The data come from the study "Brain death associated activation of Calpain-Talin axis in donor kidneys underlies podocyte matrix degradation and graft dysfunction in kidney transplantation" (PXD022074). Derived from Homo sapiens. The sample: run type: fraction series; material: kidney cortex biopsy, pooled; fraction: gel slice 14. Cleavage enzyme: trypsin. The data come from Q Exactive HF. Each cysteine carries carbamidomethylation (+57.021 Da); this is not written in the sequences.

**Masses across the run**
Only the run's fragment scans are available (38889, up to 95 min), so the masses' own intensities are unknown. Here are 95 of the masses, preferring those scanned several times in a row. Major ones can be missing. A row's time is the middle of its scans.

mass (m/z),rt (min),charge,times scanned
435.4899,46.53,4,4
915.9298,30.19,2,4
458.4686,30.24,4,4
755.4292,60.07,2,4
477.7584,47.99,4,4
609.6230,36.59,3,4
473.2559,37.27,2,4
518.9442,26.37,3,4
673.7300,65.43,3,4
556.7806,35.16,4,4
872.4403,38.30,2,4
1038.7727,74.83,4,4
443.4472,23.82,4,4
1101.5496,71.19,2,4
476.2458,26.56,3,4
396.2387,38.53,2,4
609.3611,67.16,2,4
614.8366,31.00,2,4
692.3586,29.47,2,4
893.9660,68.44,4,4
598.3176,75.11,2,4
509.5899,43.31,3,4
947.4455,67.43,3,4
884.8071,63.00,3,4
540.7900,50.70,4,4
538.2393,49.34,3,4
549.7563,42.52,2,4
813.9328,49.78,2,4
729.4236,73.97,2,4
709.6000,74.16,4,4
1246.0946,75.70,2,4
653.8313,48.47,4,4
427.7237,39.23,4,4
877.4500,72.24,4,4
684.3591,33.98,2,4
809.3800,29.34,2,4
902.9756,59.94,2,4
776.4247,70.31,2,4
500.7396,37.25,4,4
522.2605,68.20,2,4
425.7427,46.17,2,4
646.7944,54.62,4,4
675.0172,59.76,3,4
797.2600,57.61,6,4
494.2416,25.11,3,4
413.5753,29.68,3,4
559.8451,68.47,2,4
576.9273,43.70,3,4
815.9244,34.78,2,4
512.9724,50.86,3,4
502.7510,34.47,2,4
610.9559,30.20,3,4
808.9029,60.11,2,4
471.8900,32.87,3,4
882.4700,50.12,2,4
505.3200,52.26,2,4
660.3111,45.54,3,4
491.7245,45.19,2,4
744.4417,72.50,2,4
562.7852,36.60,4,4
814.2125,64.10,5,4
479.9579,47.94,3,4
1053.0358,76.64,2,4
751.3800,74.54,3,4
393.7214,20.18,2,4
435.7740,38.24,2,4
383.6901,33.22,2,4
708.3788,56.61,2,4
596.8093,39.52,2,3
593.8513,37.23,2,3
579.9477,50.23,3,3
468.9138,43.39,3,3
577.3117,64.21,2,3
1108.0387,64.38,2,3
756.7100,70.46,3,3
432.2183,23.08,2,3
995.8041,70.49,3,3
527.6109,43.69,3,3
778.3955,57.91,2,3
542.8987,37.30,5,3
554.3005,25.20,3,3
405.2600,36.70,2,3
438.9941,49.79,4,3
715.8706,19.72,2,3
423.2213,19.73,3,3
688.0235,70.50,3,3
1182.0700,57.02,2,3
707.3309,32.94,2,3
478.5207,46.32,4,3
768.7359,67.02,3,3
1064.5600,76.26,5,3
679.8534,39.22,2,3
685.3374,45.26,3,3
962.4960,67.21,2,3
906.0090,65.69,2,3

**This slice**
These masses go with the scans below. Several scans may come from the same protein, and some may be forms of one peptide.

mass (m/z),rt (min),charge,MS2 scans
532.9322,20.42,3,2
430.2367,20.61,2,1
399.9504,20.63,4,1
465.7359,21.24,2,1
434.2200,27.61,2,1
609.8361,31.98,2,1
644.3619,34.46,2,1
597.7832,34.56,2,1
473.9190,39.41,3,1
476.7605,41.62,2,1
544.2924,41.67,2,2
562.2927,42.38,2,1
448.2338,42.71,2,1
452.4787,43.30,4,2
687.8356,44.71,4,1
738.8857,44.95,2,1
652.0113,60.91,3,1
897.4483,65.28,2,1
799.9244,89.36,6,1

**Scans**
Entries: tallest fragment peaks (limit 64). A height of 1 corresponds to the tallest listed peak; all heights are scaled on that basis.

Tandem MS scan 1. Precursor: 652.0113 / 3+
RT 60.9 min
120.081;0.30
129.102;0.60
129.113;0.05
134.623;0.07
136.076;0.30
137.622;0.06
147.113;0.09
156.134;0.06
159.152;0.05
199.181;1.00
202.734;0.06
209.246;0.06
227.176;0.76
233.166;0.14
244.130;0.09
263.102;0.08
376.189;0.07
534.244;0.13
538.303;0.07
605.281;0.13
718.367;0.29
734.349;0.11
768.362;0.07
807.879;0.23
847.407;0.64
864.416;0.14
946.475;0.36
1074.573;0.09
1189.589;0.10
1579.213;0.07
Peak annotations: immonium F 120.081, immonium R 129.113, immonium Y 136.076, a2 199.181, b2 227.176, int(DK) 244.130, int(FD) 263.102, int(LFD) 376.189, y4 534.244, y5 605.281, y6 718.367, y12(2+) 734.349, y13(2+) 807.879, y7 847.407, y14(2+) 864.416, y8 946.475, y9 1074.573, y10 1189.589
Match: LLLFDYDKVELANMNR (confidence 0.99)
Protein: Ubiquitin-like modifier-activating enzyme 5 (UBA5, Q9GZZ9)

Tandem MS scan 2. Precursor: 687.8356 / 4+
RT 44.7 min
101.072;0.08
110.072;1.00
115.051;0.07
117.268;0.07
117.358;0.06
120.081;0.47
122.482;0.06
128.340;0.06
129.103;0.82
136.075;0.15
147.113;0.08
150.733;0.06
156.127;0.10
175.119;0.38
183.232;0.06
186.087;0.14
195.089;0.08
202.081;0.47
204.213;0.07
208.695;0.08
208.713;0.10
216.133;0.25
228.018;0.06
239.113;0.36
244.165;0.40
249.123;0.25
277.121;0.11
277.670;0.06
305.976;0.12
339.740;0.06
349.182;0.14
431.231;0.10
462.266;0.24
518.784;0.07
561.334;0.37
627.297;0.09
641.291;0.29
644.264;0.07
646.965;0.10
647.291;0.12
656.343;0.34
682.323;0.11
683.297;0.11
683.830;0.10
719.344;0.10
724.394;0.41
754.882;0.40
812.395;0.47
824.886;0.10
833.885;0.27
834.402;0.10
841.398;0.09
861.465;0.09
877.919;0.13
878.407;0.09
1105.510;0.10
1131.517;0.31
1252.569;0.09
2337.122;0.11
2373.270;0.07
Peak annotations: immonium Q 101.072, immonium H 110.072, immonium F 120.081, immonium Y 136.075, y1 175.119, int(QG) 186.087, int(SK) 216.133, b2 239.113, y3 349.182, y7(2+) 431.231, y4 462.266, y5 561.334, y11-NH3(2+) 682.323, b6 683.297, y12(2+) 719.344, y6 724.394, y14-H2O(2+) 824.886, y14(2+) 833.885, y7 861.465
Match: HTTDLDASKITQGQFDEHYVLSSR (confidence 0.90)
Protein: Creatine kinase S-type, mitochondrial (CKMT2, P17540)

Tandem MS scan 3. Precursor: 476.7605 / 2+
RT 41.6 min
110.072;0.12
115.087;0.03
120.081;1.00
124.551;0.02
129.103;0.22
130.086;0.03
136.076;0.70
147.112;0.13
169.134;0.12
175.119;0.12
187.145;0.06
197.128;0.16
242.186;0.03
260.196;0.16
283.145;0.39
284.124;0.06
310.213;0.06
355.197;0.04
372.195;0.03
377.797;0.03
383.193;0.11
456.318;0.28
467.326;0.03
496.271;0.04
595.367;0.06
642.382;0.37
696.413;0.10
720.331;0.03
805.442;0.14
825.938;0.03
Peak annotations: immonium F 120.081, y1-H2O 129.103, y1-NH3 130.086, immonium Y 136.076, y1 147.112, int(PV-CO) 169.134, int(PV) 197.128, y2-H2O 242.186, y2 260.196, a2 283.145, int(GEP) 284.124, int(PVI) 310.213, int(GEPV) 383.193, y4 456.318, y6 642.382, y7 805.442
Match: FYGEPVIK (confidence 0.90)
Protein: Saccharopine dehydrogenase-like oxidoreductase (SCCPDH, Q8NBX0)

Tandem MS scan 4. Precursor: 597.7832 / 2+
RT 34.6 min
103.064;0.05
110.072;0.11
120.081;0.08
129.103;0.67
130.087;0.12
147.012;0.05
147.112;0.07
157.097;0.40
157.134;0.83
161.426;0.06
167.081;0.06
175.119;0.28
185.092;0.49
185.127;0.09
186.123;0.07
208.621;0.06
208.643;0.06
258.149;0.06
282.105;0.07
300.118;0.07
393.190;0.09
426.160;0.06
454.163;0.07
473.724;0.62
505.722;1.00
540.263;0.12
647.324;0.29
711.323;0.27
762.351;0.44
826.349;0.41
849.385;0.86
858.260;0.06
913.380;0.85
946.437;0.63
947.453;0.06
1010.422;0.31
Peak annotations: immonium F 120.081, int(PS-CO) 157.097, a2 157.134, int(PS-H2O) 167.081, y1 175.119, int(PS) 185.092, b2 185.127, int(PSD-H2O) 282.105, int(PSD) 300.118, y3 393.190, y9-CH4SO(2+) 473.724, y9(2+) 505.722, y4 540.263, y6-CH4SO 647.324, y6 711.323, y7-CH4SO 762.351, y7 826.349, y8-CH4SO 849.385, y8 913.380, y9-CH4SO 946.437
Match: AIPSDGNFAM[+15.9949]R (confidence 0.99)
Protein: Aromatic-L-amino-acid decarboxylase (DDC, P20711)

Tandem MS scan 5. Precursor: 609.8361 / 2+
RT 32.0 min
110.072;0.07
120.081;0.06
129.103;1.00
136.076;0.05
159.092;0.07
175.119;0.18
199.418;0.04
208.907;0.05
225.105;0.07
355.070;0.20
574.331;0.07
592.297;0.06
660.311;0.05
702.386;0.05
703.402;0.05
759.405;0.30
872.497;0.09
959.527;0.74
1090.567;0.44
Peak annotations: y1 175.119, y5 574.331, y6 702.386, y7 759.405, y8 872.497, y9 959.527, y10 1090.567
Match: KMSLGQLQSAR (confidence 0.99)
Protein: LIM and cysteine-rich domains protein 1 (LMCD1, Q9NZU5)

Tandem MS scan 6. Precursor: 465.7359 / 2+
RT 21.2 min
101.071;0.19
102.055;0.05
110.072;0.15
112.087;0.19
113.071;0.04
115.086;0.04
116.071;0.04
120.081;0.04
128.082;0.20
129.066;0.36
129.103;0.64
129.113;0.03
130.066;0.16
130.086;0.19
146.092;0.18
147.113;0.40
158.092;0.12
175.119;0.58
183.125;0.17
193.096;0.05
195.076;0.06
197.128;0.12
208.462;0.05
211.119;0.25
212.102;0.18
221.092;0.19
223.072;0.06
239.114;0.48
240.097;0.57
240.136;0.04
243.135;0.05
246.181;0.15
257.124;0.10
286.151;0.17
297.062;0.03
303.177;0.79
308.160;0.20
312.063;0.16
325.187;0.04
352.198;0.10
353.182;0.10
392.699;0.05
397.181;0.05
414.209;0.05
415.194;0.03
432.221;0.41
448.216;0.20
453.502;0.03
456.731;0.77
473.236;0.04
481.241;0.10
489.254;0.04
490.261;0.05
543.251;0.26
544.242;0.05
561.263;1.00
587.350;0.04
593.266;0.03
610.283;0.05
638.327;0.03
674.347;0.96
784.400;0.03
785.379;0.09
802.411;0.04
Peak annotations: a1 101.071, immonium E 102.055, immonium R-NH3 112.087, immonium R 129.113, y1-NH3 158.092, y1 175.119, b2-H2O 239.114, b2-NH3 240.097, int(IE) 243.135, b2 257.124, y2-NH3 286.151, y2 303.177, b3-H2O 352.198, b3-NH3 353.182, y6-H2O(2+) 392.699, y3-H2O 414.209, y3-NH3 415.194, y3 432.221, p-H2O(2+) 456.731, b4-H2O 481.241, y4-H2O 543.251, y4-NH3 544.242, y4 561.263, b5-H2O 610.283, y5 674.347, y6-H2O 784.400, y6-NH3 785.379, y6 802.411
Match: QQIEEQR (confidence 0.99)
Protein: Flotillin-1 (FLOT1, O75955) (or a close relative)

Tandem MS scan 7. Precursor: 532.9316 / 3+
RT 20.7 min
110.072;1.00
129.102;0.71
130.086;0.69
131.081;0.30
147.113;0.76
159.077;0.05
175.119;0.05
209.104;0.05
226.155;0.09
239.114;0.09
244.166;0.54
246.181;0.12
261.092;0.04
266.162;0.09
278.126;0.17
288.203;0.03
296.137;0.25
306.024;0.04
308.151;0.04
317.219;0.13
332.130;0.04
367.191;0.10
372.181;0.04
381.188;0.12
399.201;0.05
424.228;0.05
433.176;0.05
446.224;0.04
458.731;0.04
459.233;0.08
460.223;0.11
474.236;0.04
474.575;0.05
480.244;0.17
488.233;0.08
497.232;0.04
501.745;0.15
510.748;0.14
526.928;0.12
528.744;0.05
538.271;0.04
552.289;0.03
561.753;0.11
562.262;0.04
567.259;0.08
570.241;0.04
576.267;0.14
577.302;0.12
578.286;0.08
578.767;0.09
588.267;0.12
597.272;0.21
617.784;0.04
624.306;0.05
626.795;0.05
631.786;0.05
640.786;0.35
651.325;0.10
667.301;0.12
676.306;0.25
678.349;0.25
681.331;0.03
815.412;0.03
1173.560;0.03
Peak annotations: immonium H 110.072, y1-H2O 129.102, y1-NH3 130.086, a2 131.081, y1 147.113, b2 159.077, int(AH) 209.104, int(TH) 239.114, y2 246.181, int(ME) 261.092, int(HK) 266.162, b3-H2O 278.126, b3 296.137, y3 317.219, int(MEA) 332.130, y7-H2O(2+) 399.201, b4 424.228, int(TMEA) 433.176, y8(2+) 458.731, b8(2+) 460.223, y12(3+) 480.244, b9-H2O(2+) 501.745, b9(2+) 510.748, p-H2O(3+) 526.928, b5 552.289, b10-H2O(2+) 567.259, b10(2+) 576.267, y5 577.302, y10-NH3(2+) 578.767, b11-H2O(2+) 631.786, b11(2+) 640.786, y11(2+) 651.325, b12-H2O(2+) 667.301, b12(2+) 676.306, y6 678.349, b6 681.331, y7 815.412, y10 1173.560
Match: SAHKQETHTMEAVK (confidence 0.99)
Protein: Phenylalanine--tRNA ligase, mitochondrial (FARS2, O95363)

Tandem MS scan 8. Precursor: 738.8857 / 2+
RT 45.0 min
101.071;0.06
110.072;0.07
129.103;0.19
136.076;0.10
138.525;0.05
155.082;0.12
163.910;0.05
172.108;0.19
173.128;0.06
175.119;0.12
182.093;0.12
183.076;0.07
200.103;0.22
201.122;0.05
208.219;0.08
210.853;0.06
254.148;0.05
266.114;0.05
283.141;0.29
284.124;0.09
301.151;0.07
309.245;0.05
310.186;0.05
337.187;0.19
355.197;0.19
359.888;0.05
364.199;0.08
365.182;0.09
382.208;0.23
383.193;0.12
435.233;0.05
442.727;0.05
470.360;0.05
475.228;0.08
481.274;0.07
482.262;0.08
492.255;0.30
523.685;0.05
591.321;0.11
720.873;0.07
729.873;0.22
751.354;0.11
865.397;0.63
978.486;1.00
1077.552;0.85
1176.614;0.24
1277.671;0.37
Peak annotations: a1 101.071, immonium Y 136.076, int(GP) 155.082, a2 172.108, int(TV-CO) 173.128, y1 175.119, b2-H2O 182.093, b2-NH3 183.076, b2 200.103, int(TV) 201.122, int(VGP) 254.148, b3-H2O 283.141, b3-NH3 284.124, b3 301.151, b4-H2O 382.208, b4-NH3 383.193, y3 435.233, y4-NH3 475.228, b5-H2O 481.274, b5-NH3 482.262, y4 492.255, y5 591.321, p-H2O(2+) 729.873, y6 751.354, y7 865.397, y8 978.486, y9 1077.552, y10 1176.614, y11 1277.671
Match: QATVVLNCVGPYR (confidence 0.99)
Protein: Saccharopine dehydrogenase-like oxidoreductase (SCCPDH, Q8NBX0)

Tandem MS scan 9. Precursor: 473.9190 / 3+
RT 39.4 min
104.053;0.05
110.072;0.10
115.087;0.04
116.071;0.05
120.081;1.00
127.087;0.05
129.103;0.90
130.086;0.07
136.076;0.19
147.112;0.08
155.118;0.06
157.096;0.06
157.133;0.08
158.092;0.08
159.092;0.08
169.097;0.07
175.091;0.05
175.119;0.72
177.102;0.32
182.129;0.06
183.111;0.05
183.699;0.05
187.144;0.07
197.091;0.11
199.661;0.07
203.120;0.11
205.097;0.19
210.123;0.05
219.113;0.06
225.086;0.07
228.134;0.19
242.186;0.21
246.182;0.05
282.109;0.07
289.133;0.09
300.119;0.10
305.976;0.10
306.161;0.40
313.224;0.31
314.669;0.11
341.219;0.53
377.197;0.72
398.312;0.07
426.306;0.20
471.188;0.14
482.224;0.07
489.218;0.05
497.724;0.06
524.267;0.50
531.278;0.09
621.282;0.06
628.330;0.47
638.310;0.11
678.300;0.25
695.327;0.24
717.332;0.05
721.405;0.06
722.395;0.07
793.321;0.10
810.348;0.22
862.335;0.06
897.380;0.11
Peak annotations: immonium M 104.053, immonium F 120.081, y1-NH3 158.092, y1 175.119, int(FA) 219.113, b2 242.186, int(PSD-H2O) 282.109, y2-NH3 289.133, int(PSD) 300.119, y2 306.161, b3 313.224, y3 377.197, a4 398.312, b4 426.306, y9-NH3(2+) 489.218, y9(2+) 497.724, y4 524.267, y5-NH3 621.282, y5 638.310, y6-NH3 678.300, y6 695.327, y7-NH3 793.321, y7 810.348, y8 897.380
Match: LKAIPSDGNFAMR (confidence 0.98)
Protein: Aromatic-L-amino-acid decarboxylase (DDC, P20711)

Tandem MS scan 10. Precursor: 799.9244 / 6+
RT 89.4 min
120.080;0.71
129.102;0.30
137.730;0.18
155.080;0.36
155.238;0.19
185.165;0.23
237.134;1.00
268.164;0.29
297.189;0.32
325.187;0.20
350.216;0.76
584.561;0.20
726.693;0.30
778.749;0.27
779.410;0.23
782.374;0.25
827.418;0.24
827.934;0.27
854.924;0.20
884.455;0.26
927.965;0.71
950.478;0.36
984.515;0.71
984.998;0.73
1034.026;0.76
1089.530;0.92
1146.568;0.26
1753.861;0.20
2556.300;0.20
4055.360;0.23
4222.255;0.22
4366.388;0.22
Peak annotations: nothing assigned
Match: not identified

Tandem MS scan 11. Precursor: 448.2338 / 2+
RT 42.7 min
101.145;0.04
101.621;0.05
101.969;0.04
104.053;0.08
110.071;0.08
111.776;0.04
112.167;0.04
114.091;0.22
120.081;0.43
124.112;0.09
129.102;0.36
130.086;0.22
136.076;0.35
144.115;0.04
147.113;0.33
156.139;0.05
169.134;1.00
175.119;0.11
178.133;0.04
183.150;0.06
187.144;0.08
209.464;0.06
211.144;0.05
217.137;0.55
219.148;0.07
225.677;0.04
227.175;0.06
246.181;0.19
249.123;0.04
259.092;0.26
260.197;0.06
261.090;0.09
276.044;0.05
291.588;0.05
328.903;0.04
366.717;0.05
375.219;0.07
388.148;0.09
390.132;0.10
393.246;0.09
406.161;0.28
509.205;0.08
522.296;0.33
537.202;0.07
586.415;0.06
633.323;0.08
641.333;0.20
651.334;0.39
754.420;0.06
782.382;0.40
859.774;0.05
Peak annotations: immonium M 104.053, immonium F 120.081, y1-H2O 129.102, y1-NH3 130.086, y1 147.113, a2 217.137, y2 246.181, int(EEF-H2O) 388.148, int(MEE) 390.132, y3 393.246, int(EEF) 406.161, y4 522.296, int(MEEF) 537.202, y5-H2O 633.323, y5 651.334, y6 782.382
Match: LMEEFVK (confidence 0.99)
Protein: LIM and cysteine-rich domains protein 1 (LMCD1, Q9NZU5)

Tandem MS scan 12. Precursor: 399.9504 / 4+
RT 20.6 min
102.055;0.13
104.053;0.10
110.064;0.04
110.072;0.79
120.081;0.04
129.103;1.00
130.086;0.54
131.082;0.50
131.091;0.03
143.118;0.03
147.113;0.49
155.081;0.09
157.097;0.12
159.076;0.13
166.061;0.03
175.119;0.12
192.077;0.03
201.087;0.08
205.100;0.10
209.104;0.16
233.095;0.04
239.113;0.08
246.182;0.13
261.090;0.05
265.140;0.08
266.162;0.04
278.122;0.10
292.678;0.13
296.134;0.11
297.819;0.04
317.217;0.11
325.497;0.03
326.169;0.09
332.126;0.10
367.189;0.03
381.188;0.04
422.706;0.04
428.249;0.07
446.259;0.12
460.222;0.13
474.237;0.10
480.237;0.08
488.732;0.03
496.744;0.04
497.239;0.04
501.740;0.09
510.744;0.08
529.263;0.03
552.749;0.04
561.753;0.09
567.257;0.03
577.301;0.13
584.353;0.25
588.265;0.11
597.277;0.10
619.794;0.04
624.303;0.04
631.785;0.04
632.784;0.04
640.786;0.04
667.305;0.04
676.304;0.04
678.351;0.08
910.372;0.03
The same neutral mass as scan 7, in a different charge state and at about the same time. Recurring here: scan 7's b11(2+), b12(2+), y1, y2, y3, y5, y6 and y12(3+).
Peak annotations: immonium E 102.055, immonium M 104.053, immonium H 110.072, y1-H2O 129.103, y1-NH3 130.086, a2 131.082, y1-NH3 M+1 131.091, y1 147.113, b2 159.076, int(EA) 201.087, int(TM-CO) 205.100, int(AH) 209.104, int(TM) 233.095, int(TH) 239.113, y2 246.182, int(ME) 261.090, int(HK) 266.162, b3-H2O 278.122, b3 296.134, y3 317.217, y11(4+) 326.169, int(MEA) 332.126, y4-H2O 428.249, y4 446.259, b8(2+) 460.222, y12(3+) 480.237, b9-H2O(2+) 501.740, b9(2+) 510.744, b10-H2O(2+) 567.257, y5 577.301, b11-H2O(2+) 631.785, b11(2+) 640.786, b12-H2O(2+) 667.305, b12(2+) 676.304, y6 678.351
Match: SAHKQETHTMEAVK (confidence 0.99)
Protein: Phenylalanine--tRNA ligase, mitochondrial (FARS2, O95363)

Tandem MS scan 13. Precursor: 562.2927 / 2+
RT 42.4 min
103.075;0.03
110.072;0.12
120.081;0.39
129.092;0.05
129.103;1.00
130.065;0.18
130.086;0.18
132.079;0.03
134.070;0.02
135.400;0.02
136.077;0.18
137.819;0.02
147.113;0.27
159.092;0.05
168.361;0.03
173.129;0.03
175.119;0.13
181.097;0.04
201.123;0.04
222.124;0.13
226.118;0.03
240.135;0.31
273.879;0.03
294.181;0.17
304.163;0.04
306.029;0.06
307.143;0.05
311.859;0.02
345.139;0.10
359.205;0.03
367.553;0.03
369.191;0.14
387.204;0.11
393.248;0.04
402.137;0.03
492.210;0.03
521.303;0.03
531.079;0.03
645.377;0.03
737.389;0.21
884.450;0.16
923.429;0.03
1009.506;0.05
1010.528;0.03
Peak annotations: immonium F 120.081, y1-H2O 129.103, y1-NH3 130.086, y1 147.113, b2-H2O 222.124, b2 240.135, y2 294.181, int(SEQ) 345.139, a3 359.205, y6(2+) 369.191, b3 387.204, y3 393.248, int(FSEQ) 492.210, y4 521.303, y6 737.389, y7 884.450
Match: [-17.0265]-QKFSEQVFK (confidence 0.99)
Protein: Flotillin-1 (FLOT1, O75955)

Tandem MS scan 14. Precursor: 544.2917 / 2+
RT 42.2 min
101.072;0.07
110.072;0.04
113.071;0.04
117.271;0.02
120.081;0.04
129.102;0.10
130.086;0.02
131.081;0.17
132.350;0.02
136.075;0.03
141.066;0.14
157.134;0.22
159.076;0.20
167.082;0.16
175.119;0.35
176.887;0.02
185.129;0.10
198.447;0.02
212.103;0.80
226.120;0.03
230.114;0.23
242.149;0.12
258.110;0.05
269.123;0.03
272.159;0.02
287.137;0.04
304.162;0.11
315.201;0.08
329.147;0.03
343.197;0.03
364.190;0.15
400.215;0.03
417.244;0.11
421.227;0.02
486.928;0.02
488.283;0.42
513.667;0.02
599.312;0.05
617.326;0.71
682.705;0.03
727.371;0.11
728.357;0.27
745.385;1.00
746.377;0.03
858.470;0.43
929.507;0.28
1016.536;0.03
Peak annotations: immonium Q 101.072, a2 131.081, b2-H2O 141.066, int(AL-CO) 157.134, b2 159.076, y1 175.119, int(AL) 185.129, b3-H2O 212.103, b3 230.114, int(LQ) 242.149, int(QE) 258.110, int(SAL) 272.159, y2-NH3 287.137, y2 304.162, a4 315.201, int(QEA) 329.147, b4 343.197, y6-H2O(2+) 364.190, y3-NH3 400.215, y3 417.244, y7-NH3(2+) 421.227, y4 488.283, y5-H2O 599.312, y5 617.326, y6-H2O 727.371, y6-NH3 728.357, y6 745.385, y7 858.470, y8 929.507, y9 1016.536
Match: ASALQEALER (confidence 0.99)
Protein: Aromatic-L-amino-acid decarboxylase (DDC, P20711)

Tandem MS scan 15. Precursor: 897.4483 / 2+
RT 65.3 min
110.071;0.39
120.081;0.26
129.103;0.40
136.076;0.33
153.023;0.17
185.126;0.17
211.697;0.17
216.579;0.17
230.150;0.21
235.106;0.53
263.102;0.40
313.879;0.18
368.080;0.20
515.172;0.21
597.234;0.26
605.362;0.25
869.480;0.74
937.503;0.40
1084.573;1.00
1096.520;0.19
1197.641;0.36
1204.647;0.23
Peak annotations: immonium F 120.081, y1-H2O 129.103, immonium Y 136.076, int(TK) 230.150, a2 235.106, b2 263.102, b5 597.234, y6 605.362, y9 937.503, y10 1084.573, y11 1197.641
Match: DFGNYLFNFASAATKK (confidence 0.90)
Protein: Synapse-associated protein 1 (SYAP1, Q96A49)

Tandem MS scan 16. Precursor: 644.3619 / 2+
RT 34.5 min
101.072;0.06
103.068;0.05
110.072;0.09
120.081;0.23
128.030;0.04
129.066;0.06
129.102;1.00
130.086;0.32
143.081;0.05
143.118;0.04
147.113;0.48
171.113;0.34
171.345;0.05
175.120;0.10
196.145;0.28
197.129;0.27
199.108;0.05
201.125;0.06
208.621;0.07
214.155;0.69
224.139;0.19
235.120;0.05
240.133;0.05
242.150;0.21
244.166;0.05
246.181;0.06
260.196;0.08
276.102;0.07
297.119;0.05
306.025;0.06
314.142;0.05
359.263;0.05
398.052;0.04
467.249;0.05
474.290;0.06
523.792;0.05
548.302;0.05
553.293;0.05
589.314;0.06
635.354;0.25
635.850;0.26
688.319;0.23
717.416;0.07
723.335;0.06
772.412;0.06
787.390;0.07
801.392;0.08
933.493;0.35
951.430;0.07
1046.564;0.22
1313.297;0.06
Peak annotations: a1 101.072, y1-H2O 129.102, y1-NH3 130.086, y1 147.113, a2 214.155, b2-H2O 224.139, b2 242.150, y2 246.181, y3 359.263, y8(2+) 467.249, y4 474.290, y9(2+) 523.792, b5-H2O 553.293, y5 589.314, p-H2O(2+) 635.354, p-NH3(2+) 635.850, y6 717.416, y8 933.493, y9 1046.564
Match: QIITDKDDLVK (confidence 0.99)
Protein: Vacuolar protein sorting-associated protein 37A (VPS37A, Q8NEZ2)

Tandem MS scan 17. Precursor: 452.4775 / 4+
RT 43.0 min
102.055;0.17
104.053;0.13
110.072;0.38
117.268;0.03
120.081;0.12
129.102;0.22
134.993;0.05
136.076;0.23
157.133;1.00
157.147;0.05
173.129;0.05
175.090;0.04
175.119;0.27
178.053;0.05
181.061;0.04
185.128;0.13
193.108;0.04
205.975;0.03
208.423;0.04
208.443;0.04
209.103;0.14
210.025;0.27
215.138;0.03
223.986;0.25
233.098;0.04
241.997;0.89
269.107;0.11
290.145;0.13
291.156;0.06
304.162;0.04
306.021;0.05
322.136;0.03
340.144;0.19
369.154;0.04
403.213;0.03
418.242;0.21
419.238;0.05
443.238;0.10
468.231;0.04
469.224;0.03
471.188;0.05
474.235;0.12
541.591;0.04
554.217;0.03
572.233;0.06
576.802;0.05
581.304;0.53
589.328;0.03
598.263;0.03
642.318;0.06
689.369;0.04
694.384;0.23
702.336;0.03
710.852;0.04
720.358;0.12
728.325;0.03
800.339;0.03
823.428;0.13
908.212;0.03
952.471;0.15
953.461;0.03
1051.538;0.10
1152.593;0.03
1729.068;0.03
Peak annotations: immonium E 102.055, immonium M 104.053, immonium H 110.072, immonium Y 136.076, a2 157.133, y1 175.119, b2 185.128, int(AH) 209.103, int(HM) 269.107, y2 290.145, y4(2+) 291.156, int(MAH) 340.144, y6-H2O(2+) 403.213, y3 418.242, y7-NH3(2+) 468.231, int(HMTV) 469.224, y11(3+) 474.235, y13(3+) 541.591, y9(2+) 576.802, y4 581.304, y10(2+) 642.318, y5 694.384, y11-NH3(2+) 702.336, y11(2+) 710.852, y6 823.428, y7 952.471, y8 1051.538, y9 1152.593
Match: AIMAHMTVEEIYKDR (confidence 0.99)
Protein: Flotillin-1 (FLOT1, O75955)

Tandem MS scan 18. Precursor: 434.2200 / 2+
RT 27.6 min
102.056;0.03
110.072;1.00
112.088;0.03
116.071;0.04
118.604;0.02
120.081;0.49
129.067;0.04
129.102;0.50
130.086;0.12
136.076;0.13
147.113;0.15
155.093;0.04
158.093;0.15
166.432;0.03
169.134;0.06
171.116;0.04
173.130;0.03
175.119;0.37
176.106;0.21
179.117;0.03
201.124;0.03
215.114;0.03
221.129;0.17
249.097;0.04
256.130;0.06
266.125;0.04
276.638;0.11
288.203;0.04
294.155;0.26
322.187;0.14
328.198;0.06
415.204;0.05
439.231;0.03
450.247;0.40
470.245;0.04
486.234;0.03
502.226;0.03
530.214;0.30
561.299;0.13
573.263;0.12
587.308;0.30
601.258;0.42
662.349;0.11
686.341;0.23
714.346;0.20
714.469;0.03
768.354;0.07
Peak annotations: nothing assigned
Match: no reliable match

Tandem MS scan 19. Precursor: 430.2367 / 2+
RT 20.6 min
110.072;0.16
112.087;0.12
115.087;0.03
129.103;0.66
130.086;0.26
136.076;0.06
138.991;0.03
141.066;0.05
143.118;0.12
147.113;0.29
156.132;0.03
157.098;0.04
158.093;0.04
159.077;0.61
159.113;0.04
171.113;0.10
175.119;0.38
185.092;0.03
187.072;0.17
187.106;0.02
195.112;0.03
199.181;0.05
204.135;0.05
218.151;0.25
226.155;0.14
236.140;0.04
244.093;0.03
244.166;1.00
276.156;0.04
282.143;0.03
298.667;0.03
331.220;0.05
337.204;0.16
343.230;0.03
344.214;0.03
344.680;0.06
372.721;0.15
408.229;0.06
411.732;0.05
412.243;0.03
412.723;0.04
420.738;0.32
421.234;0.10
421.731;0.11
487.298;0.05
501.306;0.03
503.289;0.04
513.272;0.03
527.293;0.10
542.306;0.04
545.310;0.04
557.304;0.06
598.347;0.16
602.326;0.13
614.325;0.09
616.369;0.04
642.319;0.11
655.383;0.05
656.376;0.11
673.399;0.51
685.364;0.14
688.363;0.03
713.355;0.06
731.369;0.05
Peak annotations: immonium R-NH3 112.087, y1-H2O 129.103, y1-NH3 130.086, y1 147.113, a2 159.077, b2 187.072, y2 218.151, b3 244.093, y6(2+) 337.204, y7(2+) 372.721, p-H2O(2+) 421.234, y4 503.289, b5 513.272, a6 614.325, y5 616.369, b6 642.319, y6-H2O 655.383, y6-NH3 656.376, y6 673.399, a7 685.364, b7 713.355
Match: DAGIREAK (confidence 0.99)
Protein: Flotillin-1 (FLOT1, O75955)

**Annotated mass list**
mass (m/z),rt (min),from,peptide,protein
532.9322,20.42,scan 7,SAHKQETHTMEAVK,FARS2
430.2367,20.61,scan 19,DAGIREAK,FLOT1
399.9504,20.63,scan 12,SAHKQETHTMEAVK,FARS2
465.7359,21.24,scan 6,QQIEEQR,FLOT1 (or a close relative)
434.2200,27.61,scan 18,not assigned,-
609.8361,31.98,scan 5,KMSLGQLQSAR,LMCD1
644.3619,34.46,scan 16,QIITDKDDLVK,VPS37A
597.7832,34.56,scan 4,AIPSDGNFAM[+15.9949]R,DDC
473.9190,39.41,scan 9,LKAIPSDGNFAMR,DDC
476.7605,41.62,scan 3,FYGEPVIK,SCCPDH
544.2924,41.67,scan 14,ASALQEALER,DDC
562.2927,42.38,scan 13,[-17.0265]-QKFSEQVFK,FLOT1
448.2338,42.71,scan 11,LMEEFVK,LMCD1
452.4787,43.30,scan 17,AIMAHMTVEEIYKDR,FLOT1
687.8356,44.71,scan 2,HTTDLDASKITQGQFDEHYVLSSR,CKMT2
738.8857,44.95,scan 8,QATVVLNCVGPYR,SCCPDH
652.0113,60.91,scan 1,LLLFDYDKVELANMNR,UBA5
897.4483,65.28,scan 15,DFGNYLFNFASAATKK,SYAP1
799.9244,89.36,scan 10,not assigned,-

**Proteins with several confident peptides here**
- Scans 3 and 8: 2 peptides of Saccharopine dehydrogenase-like oxidoreductase (SCCPDH, Q8NBX0). These scans cover residues 91-111 of its 429 residues.
- Scans 4, 9 and 14: 3 peptides of Aromatic-L-amino-acid decarboxylase (DDC, P20711). These scans cover residues 206-228 of its 480 residues.
- Scans 5 and 11: 2 peptides of LIM and cysteine-rich domains protein 1 (LMCD1, Q9NZU5). These scans cover residues 14-24 and 181-187 of its 365 residues.
- Scans 6, 13, 17 and 19: 4 peptides of Flotillin-1 (FLOT1, O75955). These scans cover residues 110-133, 186-193 and 247-253 of its 427 residues. 1 of the peptides could also come from a close relative.